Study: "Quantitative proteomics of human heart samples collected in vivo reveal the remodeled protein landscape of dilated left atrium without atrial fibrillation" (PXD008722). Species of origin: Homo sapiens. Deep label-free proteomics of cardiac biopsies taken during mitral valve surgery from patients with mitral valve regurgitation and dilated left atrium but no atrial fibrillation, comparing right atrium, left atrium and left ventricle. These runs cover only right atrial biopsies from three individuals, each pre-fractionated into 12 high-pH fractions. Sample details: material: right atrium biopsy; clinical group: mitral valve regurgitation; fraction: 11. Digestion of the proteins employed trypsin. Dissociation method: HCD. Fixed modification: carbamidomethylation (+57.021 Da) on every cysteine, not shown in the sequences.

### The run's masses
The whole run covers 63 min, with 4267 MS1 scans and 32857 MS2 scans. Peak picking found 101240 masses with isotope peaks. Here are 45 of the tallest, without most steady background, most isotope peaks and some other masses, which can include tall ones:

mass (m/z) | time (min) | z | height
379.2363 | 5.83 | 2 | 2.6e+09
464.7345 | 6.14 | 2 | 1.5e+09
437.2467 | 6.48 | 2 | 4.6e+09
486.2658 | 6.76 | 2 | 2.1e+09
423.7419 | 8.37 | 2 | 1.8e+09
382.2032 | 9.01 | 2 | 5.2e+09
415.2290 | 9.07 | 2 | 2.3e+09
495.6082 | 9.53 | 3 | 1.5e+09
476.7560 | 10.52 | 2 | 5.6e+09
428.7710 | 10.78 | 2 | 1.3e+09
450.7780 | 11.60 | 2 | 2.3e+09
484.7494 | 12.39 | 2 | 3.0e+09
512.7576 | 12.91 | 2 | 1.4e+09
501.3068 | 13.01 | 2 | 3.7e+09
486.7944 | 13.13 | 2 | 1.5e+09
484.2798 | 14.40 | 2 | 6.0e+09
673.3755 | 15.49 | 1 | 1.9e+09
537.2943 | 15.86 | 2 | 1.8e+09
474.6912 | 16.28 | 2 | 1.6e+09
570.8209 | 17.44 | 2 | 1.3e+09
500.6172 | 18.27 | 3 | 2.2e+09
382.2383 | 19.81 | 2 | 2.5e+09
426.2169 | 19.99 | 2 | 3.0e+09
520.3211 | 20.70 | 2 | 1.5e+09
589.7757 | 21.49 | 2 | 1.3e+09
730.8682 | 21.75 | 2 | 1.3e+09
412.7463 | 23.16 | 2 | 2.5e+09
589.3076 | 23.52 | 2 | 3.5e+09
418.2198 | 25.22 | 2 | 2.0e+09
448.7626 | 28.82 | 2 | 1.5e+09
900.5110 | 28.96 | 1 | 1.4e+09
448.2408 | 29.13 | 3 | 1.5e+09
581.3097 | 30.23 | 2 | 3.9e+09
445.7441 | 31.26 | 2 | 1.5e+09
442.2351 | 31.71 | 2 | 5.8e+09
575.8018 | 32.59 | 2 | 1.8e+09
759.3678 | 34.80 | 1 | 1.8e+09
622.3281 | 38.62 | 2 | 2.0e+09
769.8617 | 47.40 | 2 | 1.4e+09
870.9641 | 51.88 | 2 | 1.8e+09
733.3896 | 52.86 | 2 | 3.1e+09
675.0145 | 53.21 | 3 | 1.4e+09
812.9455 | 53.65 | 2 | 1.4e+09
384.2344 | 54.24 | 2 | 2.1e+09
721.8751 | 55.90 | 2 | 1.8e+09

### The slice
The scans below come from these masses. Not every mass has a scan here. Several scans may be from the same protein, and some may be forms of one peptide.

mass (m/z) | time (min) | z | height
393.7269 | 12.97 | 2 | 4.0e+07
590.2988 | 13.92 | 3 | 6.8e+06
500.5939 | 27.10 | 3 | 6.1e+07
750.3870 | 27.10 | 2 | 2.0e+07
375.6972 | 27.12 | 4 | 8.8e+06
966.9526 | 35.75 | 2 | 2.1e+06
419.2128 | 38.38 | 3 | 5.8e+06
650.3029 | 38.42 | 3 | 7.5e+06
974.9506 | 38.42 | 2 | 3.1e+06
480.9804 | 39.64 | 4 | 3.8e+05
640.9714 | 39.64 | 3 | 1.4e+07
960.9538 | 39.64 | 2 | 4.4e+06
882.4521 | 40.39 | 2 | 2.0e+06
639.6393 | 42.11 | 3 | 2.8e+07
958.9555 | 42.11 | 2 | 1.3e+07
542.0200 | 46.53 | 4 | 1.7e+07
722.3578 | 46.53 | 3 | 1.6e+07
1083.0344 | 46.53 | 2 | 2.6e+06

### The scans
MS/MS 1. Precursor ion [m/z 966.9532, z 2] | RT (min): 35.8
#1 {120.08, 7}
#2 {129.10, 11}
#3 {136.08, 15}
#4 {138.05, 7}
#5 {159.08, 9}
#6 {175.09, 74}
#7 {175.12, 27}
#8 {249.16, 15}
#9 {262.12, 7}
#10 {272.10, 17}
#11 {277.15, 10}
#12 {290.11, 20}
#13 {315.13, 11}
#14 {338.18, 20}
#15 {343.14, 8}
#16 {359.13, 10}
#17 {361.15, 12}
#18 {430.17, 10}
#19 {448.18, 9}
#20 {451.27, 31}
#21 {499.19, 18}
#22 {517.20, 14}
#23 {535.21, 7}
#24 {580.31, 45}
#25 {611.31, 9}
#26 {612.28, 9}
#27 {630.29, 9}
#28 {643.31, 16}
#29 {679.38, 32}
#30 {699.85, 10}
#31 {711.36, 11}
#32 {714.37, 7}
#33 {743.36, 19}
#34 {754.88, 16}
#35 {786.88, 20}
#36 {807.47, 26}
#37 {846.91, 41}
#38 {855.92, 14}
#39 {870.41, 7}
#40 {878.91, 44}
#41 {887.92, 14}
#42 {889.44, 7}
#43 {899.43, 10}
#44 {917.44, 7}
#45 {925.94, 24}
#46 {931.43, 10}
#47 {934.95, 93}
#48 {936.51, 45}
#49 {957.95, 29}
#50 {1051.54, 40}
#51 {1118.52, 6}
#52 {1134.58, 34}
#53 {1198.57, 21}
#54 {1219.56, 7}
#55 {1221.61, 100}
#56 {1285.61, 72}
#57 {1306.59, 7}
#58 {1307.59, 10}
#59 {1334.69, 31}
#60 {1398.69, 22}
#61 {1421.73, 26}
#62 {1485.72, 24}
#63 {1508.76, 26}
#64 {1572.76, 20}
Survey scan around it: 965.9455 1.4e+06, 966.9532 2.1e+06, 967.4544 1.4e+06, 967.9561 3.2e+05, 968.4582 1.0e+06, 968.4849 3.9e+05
Shortlist:
- ASW(+15.99)SSLSM(+15.99)DEKVELYR	0.90
From: Cytochrome c oxidase subunit 4 isoform 1, mitochondrial (COX4I1, P13073)
Marked peaks: y1 175.12 | y2 338.18 | y3 451.27 | y4 580.31 | y5 679.38 | y6 807.47 | y7 936.51 | y8 1051.54 | y9 1198.57 | y10 1285.61 | y10^2 643.31 | y11 1398.69 | y11^2 699.85 | y12 1485.72 | y12^2 743.36 | y13 1572.76 | y13^2 786.88 | y14^2 887.92 | y15^2 931.43 | b2 159.08 | b3 361.15 | b4 448.18 | b5 535.21 | y9-CH4SO 1134.58 | y10-CH4SO 1221.61 | y10-CH4SO^2 611.31 | y11-CH4SO 1334.69 | y12-CH4SO^2 711.36 | y13-CH4SO 1508.76 | y13-CH4SO^2 754.88 | y14-CH4SO^2 855.92 | y14-H2O^2 878.91 | y15-CH4SO^2 899.43 | b3-H2O 343.14 | b4-H2O 430.17 | b5-H2O 517.20 | b6-H2O 630.29 | precursor-CH4SO^2 934.95 | precursor-H2O^2 957.95 | internal-LY-CO 249.16 | internal-SW(+15.99)-CO 262.12 | internal-SW(+15.99)-H2O 272.10 | internal-LY 277.15 | internal-SW(+15.99) 290.11 | imm(Y) 136.08

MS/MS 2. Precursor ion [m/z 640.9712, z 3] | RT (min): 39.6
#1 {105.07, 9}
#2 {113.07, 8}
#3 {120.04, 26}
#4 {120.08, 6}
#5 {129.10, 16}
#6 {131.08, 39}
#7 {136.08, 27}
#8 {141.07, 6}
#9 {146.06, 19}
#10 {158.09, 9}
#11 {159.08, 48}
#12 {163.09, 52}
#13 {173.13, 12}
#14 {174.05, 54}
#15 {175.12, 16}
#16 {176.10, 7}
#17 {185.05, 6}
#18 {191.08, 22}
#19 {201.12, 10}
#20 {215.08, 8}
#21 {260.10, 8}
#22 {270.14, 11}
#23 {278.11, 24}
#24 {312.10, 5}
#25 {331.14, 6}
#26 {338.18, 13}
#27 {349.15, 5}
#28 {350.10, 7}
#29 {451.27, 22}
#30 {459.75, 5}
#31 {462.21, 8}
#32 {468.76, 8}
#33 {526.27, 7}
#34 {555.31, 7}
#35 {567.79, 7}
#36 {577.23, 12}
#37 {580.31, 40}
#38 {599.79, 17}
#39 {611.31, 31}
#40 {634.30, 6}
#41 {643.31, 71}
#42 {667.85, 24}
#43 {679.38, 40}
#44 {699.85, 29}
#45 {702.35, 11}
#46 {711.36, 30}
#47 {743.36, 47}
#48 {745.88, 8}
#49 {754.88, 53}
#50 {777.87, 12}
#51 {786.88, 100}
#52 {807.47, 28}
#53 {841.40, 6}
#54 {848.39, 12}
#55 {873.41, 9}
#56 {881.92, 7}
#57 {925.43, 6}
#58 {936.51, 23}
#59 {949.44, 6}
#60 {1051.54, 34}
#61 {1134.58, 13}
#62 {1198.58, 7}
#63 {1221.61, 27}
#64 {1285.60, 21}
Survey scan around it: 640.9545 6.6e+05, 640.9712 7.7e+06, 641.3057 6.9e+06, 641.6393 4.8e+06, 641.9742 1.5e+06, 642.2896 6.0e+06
Relative to scan 1, this peptide measures about 12.00 Da lighter. Recurring here: that scan's y7, y8, y9, y10, y10^2, y11^2, y12^2 and y13^2. Moved by the same mass, divided by the ion's charge: that scan's b3 to 349.15, y14^2 to 881.92, y15^2 to 925.43.
Shortlist:
- ASW(+3.99)SSLSM(+15.99)DEKVELYR	0.90
From: Cytochrome c oxidase subunit 4 isoform 1, mitochondrial (COX4I1, P13073)
Marked peaks: y1 175.12 | y2 338.18 | y3 451.27 | y4 580.31 | y5 679.38 | y6 807.47 | y7 936.51 | y7^2 468.76 | y8 1051.54 | y8^2 526.27 | y9 1198.58 | y9^2 599.79 | y10 1285.60 | y10^2 643.31 | y11^2 699.85 | y12^2 743.36 | y13^2 786.88 | y14^2 881.92 | y15^2 925.43 | b2 159.08 | b3 349.15 | y1-NH3 158.09 | y7-H2O^2 459.75 | y9-CH4SO 1134.58 | y9-CH4SO^2 567.79 | y10-CH4SO 1221.61 | y10-CH4SO^2 611.31 | y10-H2O^2 634.30 | y11-CH4SO^2 667.85 | y12-CH4SO^2 711.36 | y13-CH4SO^2 754.88 | y13-H2O^2 777.87 | y14-NH3^2 873.41 | b2-H2O 141.07 | b3-H2O 331.14 | a2 131.08 | internal-SL-CO 173.13 | internal-SL 201.12 | internal-SW(+3.99)-H2O 260.10 | internal-SW(+3.99) 278.11 | internal-SM(+15.99)D 350.10 | imm(Y) 136.08

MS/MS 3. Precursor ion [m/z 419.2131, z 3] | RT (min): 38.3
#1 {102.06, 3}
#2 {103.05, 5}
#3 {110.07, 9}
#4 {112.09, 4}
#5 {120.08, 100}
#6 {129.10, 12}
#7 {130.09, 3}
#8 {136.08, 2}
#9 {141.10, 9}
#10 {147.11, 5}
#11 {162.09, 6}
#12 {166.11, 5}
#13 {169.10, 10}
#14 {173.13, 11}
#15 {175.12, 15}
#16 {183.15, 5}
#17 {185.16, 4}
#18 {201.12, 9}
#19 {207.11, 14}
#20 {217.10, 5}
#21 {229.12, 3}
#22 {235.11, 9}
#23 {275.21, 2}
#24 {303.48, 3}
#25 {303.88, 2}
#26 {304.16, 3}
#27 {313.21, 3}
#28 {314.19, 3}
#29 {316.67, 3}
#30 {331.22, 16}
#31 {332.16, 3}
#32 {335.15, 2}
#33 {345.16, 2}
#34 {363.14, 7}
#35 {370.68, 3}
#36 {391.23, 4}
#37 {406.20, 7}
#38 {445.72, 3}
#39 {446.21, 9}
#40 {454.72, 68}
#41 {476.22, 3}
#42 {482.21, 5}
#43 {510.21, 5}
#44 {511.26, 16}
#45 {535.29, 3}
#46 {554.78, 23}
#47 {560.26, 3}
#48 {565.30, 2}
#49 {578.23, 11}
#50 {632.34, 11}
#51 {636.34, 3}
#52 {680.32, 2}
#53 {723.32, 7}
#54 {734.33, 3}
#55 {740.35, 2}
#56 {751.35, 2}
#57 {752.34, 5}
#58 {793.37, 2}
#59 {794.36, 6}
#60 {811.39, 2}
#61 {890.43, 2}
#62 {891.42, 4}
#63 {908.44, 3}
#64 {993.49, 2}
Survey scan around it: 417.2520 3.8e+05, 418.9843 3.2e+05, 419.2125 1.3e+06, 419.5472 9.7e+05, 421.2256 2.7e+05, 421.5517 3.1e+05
Shortlist:
- FSLPAYMDRR	0.99
From: Cytochrome c oxidase subunit 4 isoform 1, mitochondrial (COX4I1, P13073)
Marked peaks: y1 175.12 | y2 331.22 | y2^2 166.11 | y5 740.35 | y5^2 370.68 | y6 811.39 | y6^2 406.20 | y7 908.44 | y7^2 454.72 | y7^3 303.48 | y8^2 511.26 | y9^2 554.78 | b2 235.11 | y2-H2O 313.21 | y2-NH3 314.19 | y4-NH3 560.26 | y5-NH3 723.32 | y6-H2O 793.37 | y6-NH3 794.36 | y7-H2O 890.43 | y7-NH3 891.42 | y7-H2O^2 445.72 | y7-NH3^2 446.21 | b2-H2O 217.10 | a2 207.11 | internal-PA-CO 141.10 | internal-PA 169.10 | internal-SL-CO 173.13 | internal-SL 201.12 | internal-PAY 332.16 | internal-PAYMD 578.23 | internal-PAYMDR 734.33 | imm(R-NH3) 112.09 | imm(F) 120.08 | imm(Y) 136.08

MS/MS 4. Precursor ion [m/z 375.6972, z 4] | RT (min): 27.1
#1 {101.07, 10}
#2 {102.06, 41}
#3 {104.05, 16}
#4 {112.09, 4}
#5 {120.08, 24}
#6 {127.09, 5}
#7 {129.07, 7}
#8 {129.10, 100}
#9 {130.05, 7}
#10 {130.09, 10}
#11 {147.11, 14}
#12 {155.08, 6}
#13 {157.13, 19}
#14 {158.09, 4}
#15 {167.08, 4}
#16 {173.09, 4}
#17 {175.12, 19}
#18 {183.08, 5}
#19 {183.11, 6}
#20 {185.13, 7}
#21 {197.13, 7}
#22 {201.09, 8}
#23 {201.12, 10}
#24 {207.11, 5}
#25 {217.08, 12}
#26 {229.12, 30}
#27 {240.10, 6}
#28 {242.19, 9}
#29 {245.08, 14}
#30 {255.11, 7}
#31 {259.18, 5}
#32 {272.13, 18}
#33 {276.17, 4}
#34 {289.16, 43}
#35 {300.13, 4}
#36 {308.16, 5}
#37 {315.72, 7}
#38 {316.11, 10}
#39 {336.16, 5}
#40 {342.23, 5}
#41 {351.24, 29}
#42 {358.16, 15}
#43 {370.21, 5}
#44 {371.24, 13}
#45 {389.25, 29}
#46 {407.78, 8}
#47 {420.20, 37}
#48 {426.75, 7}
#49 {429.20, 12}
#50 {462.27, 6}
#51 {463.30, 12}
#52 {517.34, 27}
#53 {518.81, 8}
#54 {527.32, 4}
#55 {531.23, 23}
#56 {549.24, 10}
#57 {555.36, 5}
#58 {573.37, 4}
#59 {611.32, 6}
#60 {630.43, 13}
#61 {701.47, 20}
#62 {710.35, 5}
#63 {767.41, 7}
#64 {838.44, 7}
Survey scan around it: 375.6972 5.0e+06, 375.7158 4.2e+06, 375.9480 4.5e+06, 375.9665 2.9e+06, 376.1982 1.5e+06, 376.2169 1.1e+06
Shortlist:
- IKFKESFAEMNR	0.98
From: Cytochrome c oxidase subunit 4 isoform 1, mitochondrial (COX4I1, P13073)
Marked peaks: y1 175.12 | y2 289.16 | y3 420.20 | y4 549.24 | b2 242.19 | b3 389.25 | b4 517.34 | b4^2 259.18 | y1-NH3 158.09 | y2-NH3 272.13 | y4-H2O 531.23 | b3-H2O 371.24 | imm(E) 102.06 | imm(M) 104.05 | imm(R-NH3) 112.09 | imm(F) 120.08
Looks chimeric with: LDEAEQLALKGGKK (4+), giving y1 147.11 | b2 229.12 | b3 358.16 | b4 429.20 | y6 630.43 | y7 701.47

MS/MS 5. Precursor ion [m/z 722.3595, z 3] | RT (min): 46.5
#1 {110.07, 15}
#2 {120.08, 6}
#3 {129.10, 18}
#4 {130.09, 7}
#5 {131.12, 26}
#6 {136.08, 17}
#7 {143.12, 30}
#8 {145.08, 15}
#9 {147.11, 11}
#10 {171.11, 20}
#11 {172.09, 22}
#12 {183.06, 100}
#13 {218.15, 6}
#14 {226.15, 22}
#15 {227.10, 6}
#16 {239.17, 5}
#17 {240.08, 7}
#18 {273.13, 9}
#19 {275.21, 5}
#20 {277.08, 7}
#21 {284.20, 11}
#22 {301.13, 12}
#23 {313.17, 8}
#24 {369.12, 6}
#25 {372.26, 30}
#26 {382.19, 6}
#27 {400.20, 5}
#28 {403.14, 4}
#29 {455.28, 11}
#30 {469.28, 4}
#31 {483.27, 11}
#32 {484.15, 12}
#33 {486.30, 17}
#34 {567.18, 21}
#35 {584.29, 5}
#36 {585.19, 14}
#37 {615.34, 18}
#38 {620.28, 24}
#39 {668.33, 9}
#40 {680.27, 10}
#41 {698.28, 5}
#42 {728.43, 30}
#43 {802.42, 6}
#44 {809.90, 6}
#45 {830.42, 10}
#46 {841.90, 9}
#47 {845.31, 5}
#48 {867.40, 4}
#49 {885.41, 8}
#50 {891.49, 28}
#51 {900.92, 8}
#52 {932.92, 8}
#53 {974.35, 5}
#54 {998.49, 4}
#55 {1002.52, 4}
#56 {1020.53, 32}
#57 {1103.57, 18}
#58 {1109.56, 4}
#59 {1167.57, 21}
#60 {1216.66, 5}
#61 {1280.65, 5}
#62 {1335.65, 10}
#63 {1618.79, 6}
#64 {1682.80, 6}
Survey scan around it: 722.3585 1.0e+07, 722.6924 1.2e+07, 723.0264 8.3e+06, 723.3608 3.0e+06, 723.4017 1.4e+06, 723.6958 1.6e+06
Shortlist:
- HYVYGPLPQ(+0.98)SFDKEWVAK	0.85
From: Cytochrome c oxidase subunit 4 isoform 1, mitochondrial (COX4I1, P13073)
Marked peaks: y1 147.11 | y2 218.15 | y9 1109.56 | y11 1335.65 | y11^2 668.33 | b2 301.13 | b3 400.20 | b5 620.28 | b7 830.42 | y1-H2O 129.10 | y1-NH3 130.09 | b3-H2O 382.19 | a2 273.13 | a7 802.42 | imm(H) 110.07 | imm(F) 120.08 | imm(Y) 136.08

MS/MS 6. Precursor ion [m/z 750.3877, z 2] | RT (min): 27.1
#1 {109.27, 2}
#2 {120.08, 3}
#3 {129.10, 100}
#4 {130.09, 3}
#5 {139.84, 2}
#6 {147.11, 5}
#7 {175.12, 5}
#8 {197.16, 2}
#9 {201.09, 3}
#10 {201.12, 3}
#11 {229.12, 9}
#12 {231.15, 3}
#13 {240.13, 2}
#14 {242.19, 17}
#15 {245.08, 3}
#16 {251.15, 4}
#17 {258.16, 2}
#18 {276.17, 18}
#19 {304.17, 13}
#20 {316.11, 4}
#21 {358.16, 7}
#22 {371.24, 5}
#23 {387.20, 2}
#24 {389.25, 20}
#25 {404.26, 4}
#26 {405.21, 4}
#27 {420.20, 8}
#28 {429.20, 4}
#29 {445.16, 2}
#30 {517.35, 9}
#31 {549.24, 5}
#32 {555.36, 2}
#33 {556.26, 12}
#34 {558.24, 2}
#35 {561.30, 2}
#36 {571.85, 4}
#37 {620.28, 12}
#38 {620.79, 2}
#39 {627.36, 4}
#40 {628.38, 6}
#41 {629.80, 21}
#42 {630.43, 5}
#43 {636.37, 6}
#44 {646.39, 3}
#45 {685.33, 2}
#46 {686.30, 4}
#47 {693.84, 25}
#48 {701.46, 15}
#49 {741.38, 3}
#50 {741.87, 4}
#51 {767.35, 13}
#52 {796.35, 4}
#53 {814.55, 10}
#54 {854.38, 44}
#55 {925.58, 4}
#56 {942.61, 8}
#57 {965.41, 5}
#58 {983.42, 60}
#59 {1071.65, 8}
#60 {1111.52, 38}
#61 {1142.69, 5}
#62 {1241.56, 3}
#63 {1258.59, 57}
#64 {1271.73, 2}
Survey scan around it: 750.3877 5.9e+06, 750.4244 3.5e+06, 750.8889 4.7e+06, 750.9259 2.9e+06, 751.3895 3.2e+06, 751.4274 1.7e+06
Same neutral mass as scan 4, in a different charge state and at about the same time. Recurring here: scan 4's b2, b3, b4, y1, y3 and y4.
Shortlist:
- IKFKESFAEMNR	0.99
From: Cytochrome c oxidase subunit 4 isoform 1, mitochondrial (COX4I1, P13073)
Marked peaks: y1 175.12 | y3 420.20 | y4 549.24 | y5 620.28 | y6 767.35 | y7 854.38 | y8 983.42 | y9 1111.52 | y9^2 556.26 | y10 1258.59 | y10^2 629.80 | y11^2 693.84 | b2 242.19 | b3 389.25 | b4 517.35 | b5 646.39 | y8-H2O 965.41 | y10-NH3 1241.56 | y10-H2O^2 620.79 | y11-NH3^2 685.33 | b3-H2O 371.24 | b5-H2O 628.38 | precursor-H2O^2 741.38 | precursor-NH3^2 741.87 | internal-AE 201.09 | internal-KF 276.17 | internal-FKE-H2O 387.20 | internal-KFK 404.26 | internal-FKE 405.21 | imm(F) 120.08
Looks chimeric with: LDEAEQLALKGGKK (2+), giving y1 147.11 | b2 229.12 | b3 358.16 | b4 429.20 | b5 558.24 | y6 630.43 | b6 686.30 | y7 701.46 | y8 814.55 | y9 942.61 | y10 1071.65 | y11 1142.69 | y12 1271.73

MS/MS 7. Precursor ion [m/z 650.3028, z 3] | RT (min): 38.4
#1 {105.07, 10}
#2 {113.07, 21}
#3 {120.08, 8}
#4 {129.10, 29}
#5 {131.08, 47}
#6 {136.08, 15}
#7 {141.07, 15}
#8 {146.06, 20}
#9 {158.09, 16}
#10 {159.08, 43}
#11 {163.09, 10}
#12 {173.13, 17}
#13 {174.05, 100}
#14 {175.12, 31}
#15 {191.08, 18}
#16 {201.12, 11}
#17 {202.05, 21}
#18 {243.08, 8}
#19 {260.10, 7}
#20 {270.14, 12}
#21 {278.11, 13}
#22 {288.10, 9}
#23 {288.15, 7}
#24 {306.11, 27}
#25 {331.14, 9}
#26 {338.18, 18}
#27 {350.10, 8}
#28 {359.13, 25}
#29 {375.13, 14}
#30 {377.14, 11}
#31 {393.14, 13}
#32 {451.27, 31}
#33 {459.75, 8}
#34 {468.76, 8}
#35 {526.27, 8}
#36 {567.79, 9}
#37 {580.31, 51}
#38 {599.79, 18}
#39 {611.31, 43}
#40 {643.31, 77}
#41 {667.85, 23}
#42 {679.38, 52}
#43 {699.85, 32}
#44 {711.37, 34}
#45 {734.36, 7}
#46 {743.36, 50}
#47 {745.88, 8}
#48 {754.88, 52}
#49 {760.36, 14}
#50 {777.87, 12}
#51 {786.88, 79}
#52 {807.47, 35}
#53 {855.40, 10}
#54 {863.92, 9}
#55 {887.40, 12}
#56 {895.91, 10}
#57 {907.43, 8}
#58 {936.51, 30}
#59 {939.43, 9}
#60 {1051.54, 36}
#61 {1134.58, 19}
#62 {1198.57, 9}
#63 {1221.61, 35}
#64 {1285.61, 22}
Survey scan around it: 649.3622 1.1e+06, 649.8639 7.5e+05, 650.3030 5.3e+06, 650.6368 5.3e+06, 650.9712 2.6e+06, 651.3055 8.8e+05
Compared with scan 1, the neutral mass is about 15.99 Da heavier. Recurring here: scan 1's y7, y8, y9, y10, y10^2, y11^2, y12^2 and y13^2. Moved by the same mass, divided by the ion's charge: scan 1's b3 to 377.14, y14^2 to 895.91, y15^2 to 939.43.
Shortlist:
- ASW(+31.99)SSLSM(+15.99)DEKVELYR	0.90
From: Cytochrome c oxidase subunit 4 isoform 1, mitochondrial (COX4I1, P13073)
Marked peaks: y1 175.12 | y2 338.18 | y3 451.27 | y4 580.31 | y5 679.38 | y6 807.47 | y7 936.51 | y7^2 468.76 | y8 1051.54 | y8^2 526.27 | y9 1198.57 | y9^2 599.79 | y10 1285.61 | y10^2 643.31 | y11^2 699.85 | y12^2 743.36 | y13^2 786.88 | y14^2 895.91 | y15^2 939.43 | b2 159.08 | b3 377.14 | y1-NH3 158.09 | y7-H2O^2 459.75 | y9-CH4SO 1134.58 | y9-CH4SO^2 567.79 | y10-CH4SO 1221.61 | y10-CH4SO^2 611.31 | y11-CH4SO^2 667.85 | y12-CH4SO^2 711.37 | y12-H2O^2 734.36 | y13-CH4SO^2 754.88 | y13-H2O^2 777.87 | y14-CH4SO^2 863.92 | y14-NH3^2 887.40 | y15-CH4SO^2 907.43 | b2-H2O 141.07 | b3-H2O 359.13 | a2 131.08 | internal-SL-CO 173.13 | internal-SL 201.12 | internal-SSL-H2O 270.14 | internal-SW(+31.99)-CO 278.11 | internal-SW(+31.99)-H2O 288.10 | internal-SSL 288.15 | internal-SW(+31.99) 306.11 | internal-SM(+15.99)D 350.10 | internal-SW(+31.99)S-H2O 375.13 | internal-SW(+31.99)S 393.14 | imm(Y) 136.08

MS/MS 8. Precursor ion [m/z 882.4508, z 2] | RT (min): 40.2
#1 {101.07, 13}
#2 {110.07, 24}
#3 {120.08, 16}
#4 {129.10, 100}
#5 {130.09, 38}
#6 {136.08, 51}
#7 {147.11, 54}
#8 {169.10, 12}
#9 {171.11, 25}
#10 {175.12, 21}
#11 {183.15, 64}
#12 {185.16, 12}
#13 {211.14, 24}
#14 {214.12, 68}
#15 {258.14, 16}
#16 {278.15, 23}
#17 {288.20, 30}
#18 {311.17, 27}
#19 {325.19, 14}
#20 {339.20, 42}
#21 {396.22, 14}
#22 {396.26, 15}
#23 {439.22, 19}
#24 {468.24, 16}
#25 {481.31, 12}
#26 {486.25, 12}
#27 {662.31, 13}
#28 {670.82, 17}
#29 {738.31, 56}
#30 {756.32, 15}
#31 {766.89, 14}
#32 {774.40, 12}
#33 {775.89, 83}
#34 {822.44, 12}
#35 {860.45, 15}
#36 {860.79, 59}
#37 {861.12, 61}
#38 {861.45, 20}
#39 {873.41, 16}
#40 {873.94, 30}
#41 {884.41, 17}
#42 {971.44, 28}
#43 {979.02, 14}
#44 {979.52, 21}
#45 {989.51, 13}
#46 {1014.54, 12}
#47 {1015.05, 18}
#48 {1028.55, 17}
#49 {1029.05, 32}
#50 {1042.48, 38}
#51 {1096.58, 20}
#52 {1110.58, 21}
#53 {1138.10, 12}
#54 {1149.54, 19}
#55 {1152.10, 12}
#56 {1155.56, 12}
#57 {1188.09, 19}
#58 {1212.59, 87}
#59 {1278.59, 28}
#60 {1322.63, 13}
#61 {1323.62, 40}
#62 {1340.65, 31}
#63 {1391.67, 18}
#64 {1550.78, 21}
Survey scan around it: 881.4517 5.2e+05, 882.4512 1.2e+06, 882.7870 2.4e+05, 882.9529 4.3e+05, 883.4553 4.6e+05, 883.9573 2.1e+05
Shortlist:
- VNPIQGLASKW(+15.99)DYEK	0.75
From: Cytochrome c oxidase subunit 4 isoform 1, mitochondrial (COX4I1, P13073), if the peptide is right
Marked peaks: y1 147.11 | y3 439.22 | y5 756.32 | y6 884.41 | y7 971.44 | y8 1042.48 | y9 1155.56 | y10 1212.59 | y11 1340.65 | y11^2 670.82 | y13 1550.78 | y13^2 775.89 | b2 214.12 | b3 311.17 | y1-H2O 129.10 | y1-NH3 130.09 | y2-H2O 258.14 | y5-H2O 738.31 | y11-H2O 1322.63 | y11-NH3 1323.62 | y11-NH3^2 662.31 | y13-H2O^2 766.89 | precursor-NH3^2 873.94 | internal-GL 171.11 | internal-PI-CO 183.15 | internal-PI 211.14 | internal-NPI 325.19 | internal-PIQ 339.20 | internal-PIQG 396.22 | imm(Q) 101.07 | imm(Y) 136.08

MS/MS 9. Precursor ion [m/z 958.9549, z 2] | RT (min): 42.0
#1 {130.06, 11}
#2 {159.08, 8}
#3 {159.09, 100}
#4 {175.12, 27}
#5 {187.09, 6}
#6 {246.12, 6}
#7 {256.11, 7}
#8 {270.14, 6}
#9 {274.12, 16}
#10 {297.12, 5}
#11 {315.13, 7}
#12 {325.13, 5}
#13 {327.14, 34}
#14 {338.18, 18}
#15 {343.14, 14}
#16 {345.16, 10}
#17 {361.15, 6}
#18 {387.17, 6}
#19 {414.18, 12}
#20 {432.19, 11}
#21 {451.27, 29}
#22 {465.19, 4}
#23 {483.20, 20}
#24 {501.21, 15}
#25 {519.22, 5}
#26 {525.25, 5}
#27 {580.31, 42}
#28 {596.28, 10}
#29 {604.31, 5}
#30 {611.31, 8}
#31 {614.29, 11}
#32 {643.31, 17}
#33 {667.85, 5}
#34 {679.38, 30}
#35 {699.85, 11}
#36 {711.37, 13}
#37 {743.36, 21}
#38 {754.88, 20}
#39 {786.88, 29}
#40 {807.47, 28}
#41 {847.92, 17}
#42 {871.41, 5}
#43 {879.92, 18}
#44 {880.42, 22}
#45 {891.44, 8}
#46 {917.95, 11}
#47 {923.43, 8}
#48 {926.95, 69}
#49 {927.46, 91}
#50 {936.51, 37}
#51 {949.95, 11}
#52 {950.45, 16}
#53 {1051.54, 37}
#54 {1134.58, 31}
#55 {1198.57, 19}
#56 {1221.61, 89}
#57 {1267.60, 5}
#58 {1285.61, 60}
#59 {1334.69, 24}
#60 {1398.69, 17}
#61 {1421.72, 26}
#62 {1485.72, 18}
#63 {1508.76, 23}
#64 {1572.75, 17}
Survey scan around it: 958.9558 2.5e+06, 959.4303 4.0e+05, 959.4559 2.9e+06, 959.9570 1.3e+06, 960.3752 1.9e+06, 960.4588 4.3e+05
Relative to scan 1, the neutral mass is about 16.00 Da lighter. The peaks in common include that scan's y10, y10^2, y11, y11^2, y12, y12^2, y13 and y13^2. Moved by the same mass, divided by the ion's charge: that scan's b3 to 345.16, b4 to 432.19, b5 to 519.22, y14^2 to 879.92, y15^2 to 923.43.
Shortlist:
- ASWSSLSM(+15.99)DEKVELYR	0.99
From: Cytochrome c oxidase subunit 4 isoform 1, mitochondrial (COX4I1, P13073)
Marked peaks: y1 175.12 | y2 338.18 | y3 451.27 | y4 580.31 | y5 679.38 | y6 807.47 | y7 936.51 | y8 1051.54 | y9 1198.57 | y10 1285.61 | y10^2 643.31 | y11 1398.69 | y11^2 699.85 | y12 1485.72 | y12^2 743.36 | y13 1572.75 | y13^2 786.88 | y14^2 879.92 | y15^2 923.43 | b2 159.08 | b3 345.16 | b4 432.19 | b5 519.22 | y9-CH4SO 1134.58 | y10-CH4SO 1221.61 | y10-H2O 1267.60 | y10-CH4SO^2 611.31 | y11-CH4SO 1334.69 | y11-CH4SO^2 667.85 | y12-CH4SO 1421.72 | y12-CH4SO^2 711.37 | y13-CH4SO 1508.76 | y13-CH4SO^2 754.88 | y14-CH4SO^2 847.92 | y14-NH3^2 871.41 | y15-CH4SO^2 891.44 | b3-H2O 327.14 | b4-H2O 414.18 | b5-H2O 501.21 | b6-H2O 614.29 | precursor-CH4SO^2 926.95 | precursor-H2O^2 949.95 | precursor-NH3^2 950.45 | internal-SW-CO 246.12 | internal-SW-H2O 256.11 | internal-SW 274.12 | internal-SWS-H2O 343.14 | internal-SWS 361.15 | imm(W) 159.09 | y14^2+i 880.42 | precursor-CH4SO^2+i 927.46

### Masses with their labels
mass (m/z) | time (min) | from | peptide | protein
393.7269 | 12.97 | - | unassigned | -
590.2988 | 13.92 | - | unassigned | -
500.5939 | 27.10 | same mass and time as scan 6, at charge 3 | IKFKESFAEMNR | COX4I1
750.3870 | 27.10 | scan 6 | IKFKESFAEMNR | COX4I1
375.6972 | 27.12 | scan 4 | IKFKESFAEMNR | COX4I1
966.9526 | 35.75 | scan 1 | ASW(+15.99)SSLSM(+15.99)DEKVELYR | COX4I1
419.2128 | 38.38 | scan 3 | FSLPAYMDRR | COX4I1
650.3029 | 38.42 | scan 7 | ASW(+31.99)SSLSM(+15.99)DEKVELYR | COX4I1
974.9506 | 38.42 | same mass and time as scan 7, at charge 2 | ASW(+31.99)SSLSM(+15.99)DEKVELYR | COX4I1
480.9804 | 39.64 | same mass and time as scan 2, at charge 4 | ASW(+3.99)SSLSM(+15.99)DEKVELYR | COX4I1
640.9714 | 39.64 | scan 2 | ASW(+3.99)SSLSM(+15.99)DEKVELYR | COX4I1
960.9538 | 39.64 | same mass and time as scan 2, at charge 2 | ASW(+3.99)SSLSM(+15.99)DEKVELYR | COX4I1
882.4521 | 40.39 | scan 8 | VNPIQGLASKW(+15.99)DYEK (uncertain) | COX4I1, if the peptide is right
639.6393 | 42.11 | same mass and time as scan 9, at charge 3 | ASWSSLSM(+15.99)DEKVELYR | COX4I1
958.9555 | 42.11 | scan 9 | ASWSSLSM(+15.99)DEKVELYR | COX4I1
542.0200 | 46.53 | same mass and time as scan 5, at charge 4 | HYVYGPLPQ(+0.98)SFDKEWVAK | COX4I1
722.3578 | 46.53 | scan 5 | HYVYGPLPQ(+0.98)SFDKEWVAK | COX4I1
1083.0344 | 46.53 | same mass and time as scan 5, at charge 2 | HYVYGPLPQ(+0.98)SFDKEWVAK | COX4I1

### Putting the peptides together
- Scans 1, 2, 3, 4, 5, 6, 7 and 9: 4 peptides of Cytochrome c oxidase subunit 4 isoform 1, mitochondrial (COX4I1, P13073). These scans cover residues 33-42, 68-95 and 123-140 of its 169 residues. Scan 8 may belong here too.